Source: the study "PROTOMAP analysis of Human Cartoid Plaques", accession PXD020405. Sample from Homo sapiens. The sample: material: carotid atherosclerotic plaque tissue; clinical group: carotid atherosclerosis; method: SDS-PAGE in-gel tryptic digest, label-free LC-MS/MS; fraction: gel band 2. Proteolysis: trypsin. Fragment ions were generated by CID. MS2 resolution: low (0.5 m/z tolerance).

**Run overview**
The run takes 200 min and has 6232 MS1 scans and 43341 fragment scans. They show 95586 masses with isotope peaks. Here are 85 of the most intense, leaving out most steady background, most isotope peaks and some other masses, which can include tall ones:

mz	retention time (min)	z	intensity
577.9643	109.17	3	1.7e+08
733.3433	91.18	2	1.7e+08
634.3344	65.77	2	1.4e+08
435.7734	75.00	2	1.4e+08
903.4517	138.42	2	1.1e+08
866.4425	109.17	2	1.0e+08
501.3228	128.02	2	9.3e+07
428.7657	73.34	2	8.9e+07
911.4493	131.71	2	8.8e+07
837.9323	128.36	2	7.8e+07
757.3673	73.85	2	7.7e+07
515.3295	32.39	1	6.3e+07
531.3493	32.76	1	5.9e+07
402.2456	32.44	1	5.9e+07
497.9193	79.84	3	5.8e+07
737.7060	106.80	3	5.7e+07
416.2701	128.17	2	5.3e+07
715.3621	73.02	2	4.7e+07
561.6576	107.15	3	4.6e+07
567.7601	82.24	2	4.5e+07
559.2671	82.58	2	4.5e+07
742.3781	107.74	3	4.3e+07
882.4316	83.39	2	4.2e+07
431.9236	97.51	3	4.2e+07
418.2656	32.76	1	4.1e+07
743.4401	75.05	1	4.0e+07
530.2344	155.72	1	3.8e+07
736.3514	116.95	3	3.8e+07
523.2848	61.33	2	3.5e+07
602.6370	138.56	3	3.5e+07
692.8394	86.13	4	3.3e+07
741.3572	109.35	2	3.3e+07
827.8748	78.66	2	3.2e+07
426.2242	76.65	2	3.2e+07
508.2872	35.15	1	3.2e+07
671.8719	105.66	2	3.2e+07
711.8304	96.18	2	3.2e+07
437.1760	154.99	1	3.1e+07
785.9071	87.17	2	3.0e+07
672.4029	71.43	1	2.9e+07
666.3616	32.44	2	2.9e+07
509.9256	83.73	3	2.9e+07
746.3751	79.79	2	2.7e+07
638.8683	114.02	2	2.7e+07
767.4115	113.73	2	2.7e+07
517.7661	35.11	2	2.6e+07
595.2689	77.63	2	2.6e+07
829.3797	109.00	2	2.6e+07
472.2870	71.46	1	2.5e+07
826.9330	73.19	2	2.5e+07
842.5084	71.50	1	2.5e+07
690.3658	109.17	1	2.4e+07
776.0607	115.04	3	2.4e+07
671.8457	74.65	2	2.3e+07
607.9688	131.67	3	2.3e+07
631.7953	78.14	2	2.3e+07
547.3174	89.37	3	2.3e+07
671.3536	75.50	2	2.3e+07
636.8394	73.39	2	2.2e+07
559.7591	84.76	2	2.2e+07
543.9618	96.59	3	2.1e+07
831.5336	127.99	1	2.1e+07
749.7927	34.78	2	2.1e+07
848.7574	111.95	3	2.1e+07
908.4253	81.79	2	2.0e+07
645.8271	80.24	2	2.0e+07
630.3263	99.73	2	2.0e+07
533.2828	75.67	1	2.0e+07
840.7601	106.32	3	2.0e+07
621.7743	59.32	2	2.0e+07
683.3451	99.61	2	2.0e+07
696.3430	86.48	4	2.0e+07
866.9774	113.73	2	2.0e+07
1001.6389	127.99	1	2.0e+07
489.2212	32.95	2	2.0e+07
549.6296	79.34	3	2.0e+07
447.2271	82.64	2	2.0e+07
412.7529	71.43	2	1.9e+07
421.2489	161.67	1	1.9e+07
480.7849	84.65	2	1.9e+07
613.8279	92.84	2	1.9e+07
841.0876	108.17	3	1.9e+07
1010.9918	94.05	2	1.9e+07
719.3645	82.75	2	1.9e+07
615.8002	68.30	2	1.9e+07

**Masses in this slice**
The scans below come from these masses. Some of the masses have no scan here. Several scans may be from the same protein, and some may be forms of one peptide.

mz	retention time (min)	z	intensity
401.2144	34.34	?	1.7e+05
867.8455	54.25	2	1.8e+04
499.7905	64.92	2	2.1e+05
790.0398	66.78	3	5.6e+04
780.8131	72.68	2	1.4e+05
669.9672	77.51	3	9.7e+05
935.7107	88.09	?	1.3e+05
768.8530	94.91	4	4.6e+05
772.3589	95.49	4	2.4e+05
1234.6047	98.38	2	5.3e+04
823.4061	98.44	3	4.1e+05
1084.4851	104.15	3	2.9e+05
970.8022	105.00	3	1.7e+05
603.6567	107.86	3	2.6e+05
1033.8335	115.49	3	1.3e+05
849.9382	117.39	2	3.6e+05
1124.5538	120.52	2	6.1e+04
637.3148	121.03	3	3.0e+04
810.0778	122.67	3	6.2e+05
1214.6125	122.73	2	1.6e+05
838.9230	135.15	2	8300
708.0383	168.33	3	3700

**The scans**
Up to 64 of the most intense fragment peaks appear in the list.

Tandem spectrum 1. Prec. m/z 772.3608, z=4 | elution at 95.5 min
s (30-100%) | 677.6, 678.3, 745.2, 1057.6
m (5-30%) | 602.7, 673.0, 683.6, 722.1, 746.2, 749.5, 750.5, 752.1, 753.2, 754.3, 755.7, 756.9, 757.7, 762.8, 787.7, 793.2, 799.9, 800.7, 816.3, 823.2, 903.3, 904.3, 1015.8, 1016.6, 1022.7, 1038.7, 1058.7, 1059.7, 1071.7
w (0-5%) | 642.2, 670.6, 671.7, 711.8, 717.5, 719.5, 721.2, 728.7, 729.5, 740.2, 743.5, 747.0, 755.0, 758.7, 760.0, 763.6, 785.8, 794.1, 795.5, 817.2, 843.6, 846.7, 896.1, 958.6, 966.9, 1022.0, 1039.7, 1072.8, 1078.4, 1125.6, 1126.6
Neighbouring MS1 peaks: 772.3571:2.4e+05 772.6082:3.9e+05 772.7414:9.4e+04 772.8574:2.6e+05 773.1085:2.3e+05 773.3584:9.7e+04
Peak labels: {"y13^2": 752.1, "y15^2 +AA": 823.2, "y16^2 +C[Carbamidomethyl]": 903.3, "y18^3 +PQ": 677.6, "b8": 1057.6, "y18^2 or b17^2": 1015.8, "b8 M+1": 1058.7}
Top candidate: KLYDYC[Carbamidomethyl]DVPQC[Carbamidomethyl]AAPSFDC[Carbamidomethyl]GKPQVE[Methyl]PK (20%); KLYDYC[Carbamidomethyl]DVPQC[Carbamidomethyl]AAPSFD[Methyl]C[Carbamidomethyl]GKPQVEPK (10%)
The fragments leave the site open.
From: Plasminogen (PLG, P00747), if the peptide is right

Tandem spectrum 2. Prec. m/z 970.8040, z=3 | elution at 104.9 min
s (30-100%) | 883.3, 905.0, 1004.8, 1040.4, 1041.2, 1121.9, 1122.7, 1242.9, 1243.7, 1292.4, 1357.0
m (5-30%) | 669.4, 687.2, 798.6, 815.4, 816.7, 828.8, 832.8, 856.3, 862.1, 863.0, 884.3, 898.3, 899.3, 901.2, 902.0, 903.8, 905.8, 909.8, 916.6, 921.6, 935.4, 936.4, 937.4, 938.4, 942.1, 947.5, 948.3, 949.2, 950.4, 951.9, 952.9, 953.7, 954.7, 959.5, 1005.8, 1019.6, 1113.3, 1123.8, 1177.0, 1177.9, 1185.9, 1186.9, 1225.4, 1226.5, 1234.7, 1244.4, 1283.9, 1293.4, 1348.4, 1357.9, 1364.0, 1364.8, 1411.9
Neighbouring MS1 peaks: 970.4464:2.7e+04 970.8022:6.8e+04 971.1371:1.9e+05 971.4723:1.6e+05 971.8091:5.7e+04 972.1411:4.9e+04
Peak labels: {"y7": 798.6, "y15^2": 883.3, "y16^2 +E": 947.5, "y17^2 +N": 1004.8, "y18^2 +A": 1040.4, "y19^2 +Y": 1121.9, "y20^2 +Q": 1185.9, "y21^2 +N": 1242.9, "y21^3": 828.8, "y22^2 +V": 1292.4, "y23^2 +E": 1357.0, "y23^3": 905.0, "b6": 669.4, "b7-17": 815.4, "b16-18^2": 942.1}
Top candidate: VVEVNQYANEC[Propionamide]AEENHPDLPLIQSK (65%)
From: Spectrin alpha chain, erythrocytic 1 (SPTA1, P02549), if the peptide is right

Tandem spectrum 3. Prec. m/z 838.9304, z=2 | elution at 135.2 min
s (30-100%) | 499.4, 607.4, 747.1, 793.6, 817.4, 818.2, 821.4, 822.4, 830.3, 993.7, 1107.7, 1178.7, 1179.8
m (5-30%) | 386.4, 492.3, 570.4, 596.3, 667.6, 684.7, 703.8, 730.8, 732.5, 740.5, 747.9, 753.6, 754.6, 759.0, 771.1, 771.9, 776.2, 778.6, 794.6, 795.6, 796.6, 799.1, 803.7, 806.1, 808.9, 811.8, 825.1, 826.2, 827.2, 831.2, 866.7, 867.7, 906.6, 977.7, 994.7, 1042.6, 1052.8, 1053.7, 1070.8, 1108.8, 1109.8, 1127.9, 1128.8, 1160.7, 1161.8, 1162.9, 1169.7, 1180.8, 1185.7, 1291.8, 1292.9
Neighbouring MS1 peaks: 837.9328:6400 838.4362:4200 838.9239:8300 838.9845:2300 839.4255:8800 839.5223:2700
Peak labels: {"y4": 492.3, "y5 +D": 607.4, "y6 +W": 793.6, "y7 +I": 906.6, "y8 +S": 993.7, "y9 +N": 1107.7, "y10 +A": 1178.7, "y11 +I": 1291.8, "b4": 386.4, "b5 +I": 499.4, "b6 +A": 570.4, "b7 +N": 684.7, "b10 +SIW": 1070.8, "b11 +D": 1185.7, "y10-18": 1160.7, "b7-17": 667.6, "b8-18": 753.6, "b8-17": 754.6, "b9-18": 866.7, "b10-18": 1052.8, "parent-18^2": 830.3, "y6 M+1": 794.6, "b9-18 M+1": 867.7, "y8 M+1": 994.7, "y9 M+1": 1108.8, "y10 M+1": 1179.8, "y11 M+1": 1292.9}
Top candidate: SGQLIANSIWDSVMR (90%)
From: Protein prune homolog 2 (PRUNE2, Q8WUY3)

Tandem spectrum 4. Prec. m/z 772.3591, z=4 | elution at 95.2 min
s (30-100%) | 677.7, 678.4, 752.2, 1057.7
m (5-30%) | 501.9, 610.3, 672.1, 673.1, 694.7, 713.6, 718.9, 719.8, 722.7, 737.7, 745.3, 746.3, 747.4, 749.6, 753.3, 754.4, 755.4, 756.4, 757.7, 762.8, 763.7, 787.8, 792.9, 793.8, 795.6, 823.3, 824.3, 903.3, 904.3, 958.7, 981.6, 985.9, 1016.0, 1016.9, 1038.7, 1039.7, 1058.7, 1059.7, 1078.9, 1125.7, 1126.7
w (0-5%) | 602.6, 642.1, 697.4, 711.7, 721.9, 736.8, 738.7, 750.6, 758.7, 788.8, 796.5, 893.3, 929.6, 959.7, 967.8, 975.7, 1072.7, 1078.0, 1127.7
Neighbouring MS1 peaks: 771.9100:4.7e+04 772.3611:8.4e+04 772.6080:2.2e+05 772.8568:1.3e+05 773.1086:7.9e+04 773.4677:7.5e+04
Peak labels: {"y6": 697.4, "y13^2": 752.2, "y14^2 +A": 787.8, "y15^2 +A": 823.3, "y16^2 +C[Carbamidomethyl]": 903.3, "y18^3 +PQ": 677.7, "b8": 1057.7, "b12^2": 757.7, "b17^2 or y18^2": 1016.0, "b8 M+1": 1058.7}
Top candidate: KLYDYC[Carbamidomethyl]DVPQC[Carbamidomethyl]AAPSFDC[Propionamide]GKPQVEPK (30%)
From: Plasminogen (PLG, P00747), if the peptide is right

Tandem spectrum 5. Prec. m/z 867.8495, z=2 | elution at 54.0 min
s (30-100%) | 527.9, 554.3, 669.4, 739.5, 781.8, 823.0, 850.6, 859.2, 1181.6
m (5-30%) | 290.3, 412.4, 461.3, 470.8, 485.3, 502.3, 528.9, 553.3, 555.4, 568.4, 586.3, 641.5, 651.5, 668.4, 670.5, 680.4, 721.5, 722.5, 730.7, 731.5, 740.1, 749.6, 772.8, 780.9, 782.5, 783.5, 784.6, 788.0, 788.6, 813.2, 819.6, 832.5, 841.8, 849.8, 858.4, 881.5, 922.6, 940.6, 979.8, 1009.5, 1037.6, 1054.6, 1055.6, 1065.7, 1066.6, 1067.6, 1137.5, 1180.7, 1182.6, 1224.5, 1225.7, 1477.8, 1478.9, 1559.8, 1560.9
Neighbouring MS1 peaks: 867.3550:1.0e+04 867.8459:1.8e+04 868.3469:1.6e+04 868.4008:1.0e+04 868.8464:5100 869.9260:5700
Peak labels: {"y4": 461.3, "y10": 1137.5, "y11 +S": 1224.5, "y14 +PGV": 1477.8, "y14^2": 739.5, "y15^2 +P": 788.0, "b4": 412.4, "parent-18^2": 859.2, "y11 M+1": 1225.7, "y14 M+1": 1478.9}
Top candidate: C[Carbamidomethyl]PPGVSGTNC[Carbamidomethyl]EDGC[Carbamidomethyl]PK (90%)
From: Multiple epidermal growth factor-like domains protein 6 (MEGF6, O75095)

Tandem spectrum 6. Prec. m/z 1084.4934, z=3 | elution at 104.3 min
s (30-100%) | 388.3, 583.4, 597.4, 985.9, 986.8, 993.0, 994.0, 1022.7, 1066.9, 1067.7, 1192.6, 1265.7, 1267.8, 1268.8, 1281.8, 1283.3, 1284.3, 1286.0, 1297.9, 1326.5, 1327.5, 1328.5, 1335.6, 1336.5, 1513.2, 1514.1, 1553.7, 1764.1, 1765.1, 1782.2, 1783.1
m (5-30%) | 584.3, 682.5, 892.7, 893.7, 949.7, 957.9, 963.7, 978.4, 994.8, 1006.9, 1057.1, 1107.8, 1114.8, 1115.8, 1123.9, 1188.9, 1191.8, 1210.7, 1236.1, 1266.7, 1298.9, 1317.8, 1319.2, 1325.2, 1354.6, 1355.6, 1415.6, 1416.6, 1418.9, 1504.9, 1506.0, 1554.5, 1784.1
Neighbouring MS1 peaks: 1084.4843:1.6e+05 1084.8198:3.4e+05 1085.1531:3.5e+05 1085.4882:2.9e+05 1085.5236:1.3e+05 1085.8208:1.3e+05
Peak labels: nothing assigned
Top candidate: unidentified

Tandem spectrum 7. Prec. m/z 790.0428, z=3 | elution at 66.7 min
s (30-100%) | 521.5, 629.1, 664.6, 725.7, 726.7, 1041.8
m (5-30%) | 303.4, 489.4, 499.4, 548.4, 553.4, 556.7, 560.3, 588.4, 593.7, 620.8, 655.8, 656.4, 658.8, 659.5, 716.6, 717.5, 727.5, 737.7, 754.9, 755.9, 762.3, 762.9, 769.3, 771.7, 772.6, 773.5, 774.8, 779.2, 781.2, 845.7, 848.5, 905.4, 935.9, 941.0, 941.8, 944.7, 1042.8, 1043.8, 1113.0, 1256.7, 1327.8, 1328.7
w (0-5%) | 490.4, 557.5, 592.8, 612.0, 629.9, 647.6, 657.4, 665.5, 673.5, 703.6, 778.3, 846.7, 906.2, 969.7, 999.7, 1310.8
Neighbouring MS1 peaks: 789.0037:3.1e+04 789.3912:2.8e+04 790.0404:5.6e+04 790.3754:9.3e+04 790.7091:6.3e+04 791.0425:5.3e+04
Peak labels: {"y2 +QR": 303.4, "y4 +GE": 489.4, "y5 +A": 560.3, "y6 +V": 659.5, "y7 +G": 716.6, "y8 +E": 845.7, "y9 +V": 944.7, "y10 +P": 1041.8, "y10^2": 521.5, "y11 +A": 1113.0, "y17^2": 935.9, "b5": 499.4, "b6 +C[Propionamide]": 673.5, "b10^2": 593.7, "b11 +A": 1256.7, "b11^2": 629.1, "b12 +A": 1327.8, "b12^2": 664.6, "y13^2 or b6-17": 656.4, "y4 M+1": 490.4, "y7 M+1": 717.5, "y10 M+1": 1042.8, "b12 M+1": 1328.7}
Top candidate: NQANAC[Propionamide]QQQQAAPVEGVAGEQR (65%)
From: Spectrin alpha chain, erythrocytic 1 (SPTA1, P02549), if the peptide is right

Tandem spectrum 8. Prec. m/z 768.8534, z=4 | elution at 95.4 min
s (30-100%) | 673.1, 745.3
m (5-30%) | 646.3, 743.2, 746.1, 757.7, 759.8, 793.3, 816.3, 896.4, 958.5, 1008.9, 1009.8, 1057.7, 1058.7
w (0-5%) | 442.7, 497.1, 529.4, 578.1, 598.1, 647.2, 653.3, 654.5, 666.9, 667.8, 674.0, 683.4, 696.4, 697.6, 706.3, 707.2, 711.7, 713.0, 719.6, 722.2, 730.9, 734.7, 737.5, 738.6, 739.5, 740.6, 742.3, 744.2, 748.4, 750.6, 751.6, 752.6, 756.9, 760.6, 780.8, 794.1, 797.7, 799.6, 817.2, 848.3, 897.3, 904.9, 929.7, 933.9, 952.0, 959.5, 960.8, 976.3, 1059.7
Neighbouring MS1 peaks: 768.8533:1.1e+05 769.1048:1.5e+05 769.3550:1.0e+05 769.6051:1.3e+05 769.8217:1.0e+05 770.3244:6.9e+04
Peak labels: {"y13^2": 745.3, "y15^2 +AA": 816.3, "y16^2 +C[Carbamidomethyl]": 896.4, "y18^2 +PQ": 1008.9, "y18^3": 673.1, "b5": 683.4, "b8 or y19^2": 1057.7}
Top candidate: KLYDYC[Carbamidomethyl]DVPQC[Carbamidomethyl]AAPSFDC[Carbamidomethyl]GKPQVEPK (99%)
From: Plasminogen (PLG, P00747)

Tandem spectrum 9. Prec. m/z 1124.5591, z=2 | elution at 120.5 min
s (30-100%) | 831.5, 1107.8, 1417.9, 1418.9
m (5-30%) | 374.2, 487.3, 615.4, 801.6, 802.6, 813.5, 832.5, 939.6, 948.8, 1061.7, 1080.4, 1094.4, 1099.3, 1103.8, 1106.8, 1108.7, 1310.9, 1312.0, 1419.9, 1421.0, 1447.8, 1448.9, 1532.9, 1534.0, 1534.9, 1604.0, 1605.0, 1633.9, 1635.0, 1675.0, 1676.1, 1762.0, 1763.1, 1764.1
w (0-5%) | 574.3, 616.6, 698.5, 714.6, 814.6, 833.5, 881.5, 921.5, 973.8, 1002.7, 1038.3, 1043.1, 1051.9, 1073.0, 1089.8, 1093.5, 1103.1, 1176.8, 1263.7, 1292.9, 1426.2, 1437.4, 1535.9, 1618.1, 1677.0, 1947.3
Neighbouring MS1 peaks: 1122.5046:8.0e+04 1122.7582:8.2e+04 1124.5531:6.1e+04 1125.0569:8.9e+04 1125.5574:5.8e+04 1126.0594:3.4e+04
Peak labels: {"y5": 615.4, "y6 +V": 714.6, "y7 +S": 801.6, "y8 +F": 948.8, "y9 +L": 1061.7, "y10 +D": 1176.8, "y11 +S": 1263.7, "y13 +PG": 1417.9, "y14 +D": 1532.9, "y15 +A": 1604.0, "y16 +A": 1675.0, "y17 +S": 1762.0, "y17^2": 881.5, "y19^2 +AL": 973.8, "b3 +C[Propionamide]QA": 374.2, "b4 +L": 487.3, "b5 +S": 574.3, "b8 +AAD": 831.5, "b14": 1447.8, "b16 +SV": 1633.9, "b7-18": 698.5, "b8-18": 813.5, "y5 M+1": 616.6, "b8 M+1": 832.5, "y13 M+1": 1418.9, "b14 M+1": 1448.9, "y14 M+1": 1534.0, "y15 M+1": 1605.0, "b16 M+1": 1635.0, "y16 M+1": 1676.1, "y17 M+1": 1763.1}
Top candidate: C[Propionamide]QALSAADPGSDLFSVQALQR (65%)
From: Spectrin alpha chain, erythrocytic 1 (SPTA1, P02549), if the peptide is right

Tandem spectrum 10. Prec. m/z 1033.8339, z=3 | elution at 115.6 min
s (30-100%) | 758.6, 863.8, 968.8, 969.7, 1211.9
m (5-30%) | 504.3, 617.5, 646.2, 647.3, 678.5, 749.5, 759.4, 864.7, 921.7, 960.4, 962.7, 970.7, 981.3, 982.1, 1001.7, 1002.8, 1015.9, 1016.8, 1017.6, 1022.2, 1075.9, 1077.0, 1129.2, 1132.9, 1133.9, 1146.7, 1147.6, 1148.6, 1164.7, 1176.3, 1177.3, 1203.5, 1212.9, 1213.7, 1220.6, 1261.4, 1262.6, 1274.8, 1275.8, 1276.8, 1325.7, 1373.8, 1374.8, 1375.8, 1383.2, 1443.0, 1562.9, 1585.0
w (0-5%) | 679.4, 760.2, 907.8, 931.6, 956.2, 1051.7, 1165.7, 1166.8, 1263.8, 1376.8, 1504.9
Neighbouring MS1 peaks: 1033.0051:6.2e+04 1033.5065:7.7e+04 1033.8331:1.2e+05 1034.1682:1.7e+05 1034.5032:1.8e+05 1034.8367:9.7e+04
Peak labels: {"y13^2": 758.6, "y15^2 +PL": 863.8, "y17^2 +PL": 968.8, "y19^2 +TI": 1075.9, "y21^2 +SN": 1176.3, "y22^2 +A": 1211.9, "y23^2 +V": 1261.4, "b6": 678.5, "b7 +A": 749.5, "b10 +SNT": 1051.7, "b11 +I": 1164.7, "b13 +PL": 1374.8, "b15 +PL": 1585.0, "b11-18": 1146.7, "y17^3 or y11^2": 646.2, "y8-18 or y17-17^2": 960.4, "b11-18 M+1": 1147.6, "b11 M+1": 1165.7, "b13 M+1": 1375.8}
Top candidate: SEFSQVASNTIPLPLPQPNTC[Carbamidomethyl]KDNGPC[Carbamidomethyl]K (90%)
From: Fibulin-2 (FBLN2, P98095)

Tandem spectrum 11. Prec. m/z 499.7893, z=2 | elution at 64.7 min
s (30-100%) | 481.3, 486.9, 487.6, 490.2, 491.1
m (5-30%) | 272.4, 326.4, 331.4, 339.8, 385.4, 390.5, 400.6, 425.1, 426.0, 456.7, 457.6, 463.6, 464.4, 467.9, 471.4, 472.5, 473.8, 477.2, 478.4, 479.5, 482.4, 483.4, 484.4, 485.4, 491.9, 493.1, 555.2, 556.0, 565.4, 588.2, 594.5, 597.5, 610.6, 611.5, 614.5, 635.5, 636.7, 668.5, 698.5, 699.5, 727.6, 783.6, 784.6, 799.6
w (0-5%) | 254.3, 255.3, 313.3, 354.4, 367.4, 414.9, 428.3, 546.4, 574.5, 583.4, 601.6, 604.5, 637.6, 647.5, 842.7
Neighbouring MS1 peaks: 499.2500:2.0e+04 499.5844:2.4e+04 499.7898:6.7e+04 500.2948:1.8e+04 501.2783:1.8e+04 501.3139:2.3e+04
Peak labels: nothing assigned
Top candidate: not identified

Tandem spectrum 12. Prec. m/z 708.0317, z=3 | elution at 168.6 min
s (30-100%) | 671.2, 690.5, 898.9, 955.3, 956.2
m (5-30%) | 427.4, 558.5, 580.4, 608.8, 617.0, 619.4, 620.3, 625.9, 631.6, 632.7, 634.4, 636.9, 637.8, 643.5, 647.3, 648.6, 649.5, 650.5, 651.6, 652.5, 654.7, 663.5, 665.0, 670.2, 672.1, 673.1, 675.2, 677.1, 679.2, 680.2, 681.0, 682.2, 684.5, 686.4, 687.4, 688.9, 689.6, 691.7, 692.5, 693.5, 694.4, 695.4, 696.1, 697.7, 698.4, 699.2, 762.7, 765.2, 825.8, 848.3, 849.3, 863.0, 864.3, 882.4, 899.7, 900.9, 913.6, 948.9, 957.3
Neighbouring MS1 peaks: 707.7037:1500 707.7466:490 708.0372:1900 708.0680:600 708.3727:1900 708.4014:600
Peak labels: nothing assigned
Top candidate: no confident match

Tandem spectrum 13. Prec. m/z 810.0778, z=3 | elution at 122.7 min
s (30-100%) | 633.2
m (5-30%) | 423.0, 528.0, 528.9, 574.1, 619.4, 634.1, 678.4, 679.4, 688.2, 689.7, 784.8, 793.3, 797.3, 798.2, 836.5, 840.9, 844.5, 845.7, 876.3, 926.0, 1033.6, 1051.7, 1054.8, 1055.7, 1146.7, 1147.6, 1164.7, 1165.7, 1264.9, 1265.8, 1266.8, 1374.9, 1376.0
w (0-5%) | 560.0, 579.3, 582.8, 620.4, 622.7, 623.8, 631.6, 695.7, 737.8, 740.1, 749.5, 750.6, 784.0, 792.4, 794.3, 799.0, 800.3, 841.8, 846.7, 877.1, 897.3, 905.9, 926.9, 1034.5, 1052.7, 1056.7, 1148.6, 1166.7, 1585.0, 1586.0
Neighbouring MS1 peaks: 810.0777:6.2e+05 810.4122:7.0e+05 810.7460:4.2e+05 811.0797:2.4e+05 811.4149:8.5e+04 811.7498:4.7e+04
Against scan 10, the neutral mass is about 671.27 Da lighter. Recurring here: scan 10's b6, b7, b10, b11, b13 and b15. Shifted by that mass, divided by the ion's charge: scan 10's y13^2 to 423.0 (y7^2 here), y15^2 to 528.0 (y9^2 here), y17^2 to 633.2 (y11^2 here), y19^2 to 740.1 (y13^2 here), y21^2 to 840.9 (y15^2 here).
Peak labels: {"y5": 619.4, "y7 +PQ": 844.5, "y7^2": 423.0, "y9 +PL": 1054.8, "y9^2": 528.0, "y11 +PL": 1264.9, "y11^2": 633.2, "y12^2 +I": 689.7, "y13^2 +T": 740.1, "y14^2 +N": 797.3, "y15^2 +S": 840.9, "y16^2 +A": 876.3, "b5": 579.3, "b6 +V": 678.4, "b7 +A": 749.5, "b8 +S": 836.5, "b10 +NT": 1051.7, "b11 +I": 1164.7, "b11^2": 582.8, "b12^2 +P": 631.6, "b13 +L": 1374.9, "b15 +PL": 1585.0, "b15^2": 793.3, "b11-18": 1146.7, "b11-18^2": 574.1, "y5 M+1": 620.4, "y7 M+1": 845.7, "y9 M+1": 1055.7, "b11 M+1": 1165.7, "y11 M+1": 1265.8, "b13 M+1": 1376.0, "b15 M+1": 1586.0}
Top candidate: SEFSQVASNTIPLPLPQPNTC[Carbamidomethyl]K (90%)
From: Fibulin-2 (FBLN2, P98095)

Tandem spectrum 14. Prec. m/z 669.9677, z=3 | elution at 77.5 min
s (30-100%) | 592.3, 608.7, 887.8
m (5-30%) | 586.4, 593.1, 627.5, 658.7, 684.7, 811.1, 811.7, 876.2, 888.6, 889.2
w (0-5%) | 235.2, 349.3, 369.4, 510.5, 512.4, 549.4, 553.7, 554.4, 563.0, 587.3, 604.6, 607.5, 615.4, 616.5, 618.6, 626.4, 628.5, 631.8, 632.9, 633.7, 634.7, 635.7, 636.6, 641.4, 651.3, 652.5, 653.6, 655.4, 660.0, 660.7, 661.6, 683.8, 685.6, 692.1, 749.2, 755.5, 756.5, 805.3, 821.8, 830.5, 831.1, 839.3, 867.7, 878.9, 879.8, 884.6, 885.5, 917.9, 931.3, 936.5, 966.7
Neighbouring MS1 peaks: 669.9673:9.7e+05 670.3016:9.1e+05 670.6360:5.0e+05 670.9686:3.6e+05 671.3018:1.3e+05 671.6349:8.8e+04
Peak labels: {"y2 +C[Carbamidomethyl]R[Methyl]": 349.3, "y3 +Y": 512.4, "y4 +N": 626.4, "y5 +E": 755.5, "y6 +E": 884.6, "y11^2": 684.7, "y15^2": 887.8, "b2 +FS": 235.2, "b6": 641.4, "b11^2": 563.0, "b12^2 +E": 627.5, "b13^2 +E": 692.1, "b14^2 +N": 749.2, "y15-18^3 or y15-17^3": 586.4, "y9^2 or y15^3": 592.3, "y5 M+1": 756.5, "y6 M+1": 885.5}
Top candidate: FSPATHPSEGLEENYC[Carbamidomethyl]R[Methyl] (90%)
From: Plasminogen (PLG, P00747)

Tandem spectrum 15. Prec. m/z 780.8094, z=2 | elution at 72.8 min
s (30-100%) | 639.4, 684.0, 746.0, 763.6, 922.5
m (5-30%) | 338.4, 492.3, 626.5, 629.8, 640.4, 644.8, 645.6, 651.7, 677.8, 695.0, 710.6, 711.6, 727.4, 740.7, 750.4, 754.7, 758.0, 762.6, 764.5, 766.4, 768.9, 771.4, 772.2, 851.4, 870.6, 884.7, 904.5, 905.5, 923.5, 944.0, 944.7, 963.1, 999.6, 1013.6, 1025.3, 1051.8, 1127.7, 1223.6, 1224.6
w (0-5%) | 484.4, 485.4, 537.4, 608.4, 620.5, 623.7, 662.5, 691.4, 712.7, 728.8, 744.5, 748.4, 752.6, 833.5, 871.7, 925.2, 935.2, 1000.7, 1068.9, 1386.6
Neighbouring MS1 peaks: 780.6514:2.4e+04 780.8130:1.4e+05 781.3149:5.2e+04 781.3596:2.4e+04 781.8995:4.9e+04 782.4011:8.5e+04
Peak labels: nothing assigned
Top candidate: unknown

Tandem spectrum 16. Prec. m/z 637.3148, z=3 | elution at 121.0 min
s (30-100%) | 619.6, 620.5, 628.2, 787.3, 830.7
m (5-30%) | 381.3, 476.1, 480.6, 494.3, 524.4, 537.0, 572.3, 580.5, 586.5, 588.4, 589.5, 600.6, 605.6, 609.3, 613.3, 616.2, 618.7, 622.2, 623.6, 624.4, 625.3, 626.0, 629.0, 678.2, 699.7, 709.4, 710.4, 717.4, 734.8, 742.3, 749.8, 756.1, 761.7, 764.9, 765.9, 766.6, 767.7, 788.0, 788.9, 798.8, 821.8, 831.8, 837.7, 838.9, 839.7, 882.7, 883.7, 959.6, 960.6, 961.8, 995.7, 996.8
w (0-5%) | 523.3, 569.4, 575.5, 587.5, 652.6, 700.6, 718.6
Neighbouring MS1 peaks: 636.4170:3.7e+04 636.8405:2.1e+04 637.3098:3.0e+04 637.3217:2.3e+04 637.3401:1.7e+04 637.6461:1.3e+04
Peak labels: {"y3 +SM[Oxidation]K": 381.3, "y4 +L": 494.3, "y6 +SQ": 709.4, "y14^2": 839.7, "b5": 588.4, "b6 +E": 717.4, "b8 +IE": 959.6, "b9^2 +L": 537.0, "y14-18^2 or b7": 830.7, "y6 M+1": 710.4, "b8 M+1": 960.6}
Top candidate: TMQNLEIELQ[Deamidated]SQLSM[Oxidation]K (30%); TMQNLEIELQSQLSM[Oxidation]K selected as M+1 (30%); TMQN[Deamidated]LEIELQSQLSM[Oxidation]K (15%); TMQNLEIELQSQ[Deamidated]LSM[Oxidation]K (15%)
From: Keratin, type I cytoskeletal 14 (KRT14, P02533) (or a close relative), a common contaminant

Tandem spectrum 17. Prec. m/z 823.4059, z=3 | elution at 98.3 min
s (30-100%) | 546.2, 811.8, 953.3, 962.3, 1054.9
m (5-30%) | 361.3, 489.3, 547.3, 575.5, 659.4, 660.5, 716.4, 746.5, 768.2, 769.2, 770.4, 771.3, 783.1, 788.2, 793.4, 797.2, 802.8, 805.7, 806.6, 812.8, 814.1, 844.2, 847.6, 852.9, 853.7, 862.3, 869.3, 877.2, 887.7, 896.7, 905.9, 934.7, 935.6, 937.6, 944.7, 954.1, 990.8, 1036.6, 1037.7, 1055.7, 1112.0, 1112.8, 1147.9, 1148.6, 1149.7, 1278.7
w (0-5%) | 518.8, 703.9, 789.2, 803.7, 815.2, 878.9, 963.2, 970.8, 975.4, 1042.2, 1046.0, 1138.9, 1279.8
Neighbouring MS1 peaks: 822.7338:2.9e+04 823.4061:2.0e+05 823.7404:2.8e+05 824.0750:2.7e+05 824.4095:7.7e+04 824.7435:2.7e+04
Peak labels: {"y3 +DAR": 361.3, "y4 +Q": 489.3, "y5 +G": 546.2, "y6 +L": 659.4, "y7 +S": 746.5, "y8 +T": 847.6, "y9 +S": 934.7, "y16^2": 887.7, "b8": 937.6, "b9 +V": 1036.6, "b9^2": 518.8, "b10 +L": 1149.7, "b10^2": 575.5, "b11 +E": 1278.7, "b12^2 +Q": 703.9, "b13^2 +Q": 768.2, "b14^2 +S": 811.8, "b15^2 +T": 862.3, "b16^2 +S": 905.9, "b17^2 +L": 962.3, "b18^2 +G": 990.8, "b19^2 +Q": 1054.9, "b21^2 +DA": 1147.9, "b16-18^2": 896.7, "b17-18^2": 953.3, "y5 M+1": 547.3, "y9 M+1": 935.6, "b9 M+1": 1037.7, "b11 M+1": 1279.8}
Top candidate: HETAQQLEVLEQQSTSLGQDAR (99%)
From: Laminin subunit alpha-5 (LAMA5, O15230)

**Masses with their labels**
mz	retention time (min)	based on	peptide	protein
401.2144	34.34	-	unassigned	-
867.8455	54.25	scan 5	C[Carbamidomethyl]PPGVSGTNC[Carbamidomethyl]EDGC[Carbamidomethyl]PK	MEGF6
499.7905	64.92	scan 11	unassigned	-
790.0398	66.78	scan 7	NQANAC[Propionamide]QQQQAAPVEGVAGEQR (uncertain)	SPTA1, if the peptide is right
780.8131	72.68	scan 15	unassigned	-
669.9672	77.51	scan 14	FSPATHPSEGLEENYC[Carbamidomethyl]R[Methyl]	PLG
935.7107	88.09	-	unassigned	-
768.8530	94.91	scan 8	KLYDYC[Carbamidomethyl]DVPQC[Carbamidomethyl]AAPSFDC[Carbamidomethyl]GKPQVEPK	PLG
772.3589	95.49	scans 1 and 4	KLYDYC[Carbamidomethyl]DVPQC[Carbamidomethyl]AAPSFDC[Propionamide]GKPQVEPK (only a guess)	PLG, if the peptide is right
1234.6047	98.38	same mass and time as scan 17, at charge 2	HETAQQLEVLEQQSTSLGQDAR	LAMA5
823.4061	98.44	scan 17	HETAQQLEVLEQQSTSLGQDAR	LAMA5
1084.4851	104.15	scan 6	unassigned	-
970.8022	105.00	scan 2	VVEVNQYANEC[Propionamide]AEENHPDLPLIQSK (uncertain)	SPTA1, if the peptide is right
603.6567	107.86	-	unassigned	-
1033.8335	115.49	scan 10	SEFSQVASNTIPLPLPQPNTC[Carbamidomethyl]KDNGPC[Carbamidomethyl]K	FBLN2
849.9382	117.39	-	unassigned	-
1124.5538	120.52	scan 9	C[Propionamide]QALSAADPGSDLFSVQALQR (uncertain)	SPTA1, if the peptide is right
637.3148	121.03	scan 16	TMQNLEIELQ[Deamidated]SQLSM[Oxidation]K (modification uncertain)	KRT14 (or a close relative), a contaminant
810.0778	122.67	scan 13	SEFSQVASNTIPLPLPQPNTC[Carbamidomethyl]K	FBLN2
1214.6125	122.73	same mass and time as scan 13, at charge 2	SEFSQVASNTIPLPLPQPNTC[Carbamidomethyl]K	FBLN2
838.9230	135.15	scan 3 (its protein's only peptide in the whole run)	SGQLIANSIWDSVMR	PRUNE2 (rests on one peptide)
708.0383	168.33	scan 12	unassigned	-

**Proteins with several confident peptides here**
- Scans 8 and 14: 2 peptides of Plasminogen (PLG, P00747). These scans cover residues 137-153 and 550-575 of its 810 residues. Scans 1 and 4 may belong here too.
- Scans 10 and 13: 2 peptides of Fibulin-2 (FBLN2, P98095). These scans cover residues 663-690 of its 1184 residues.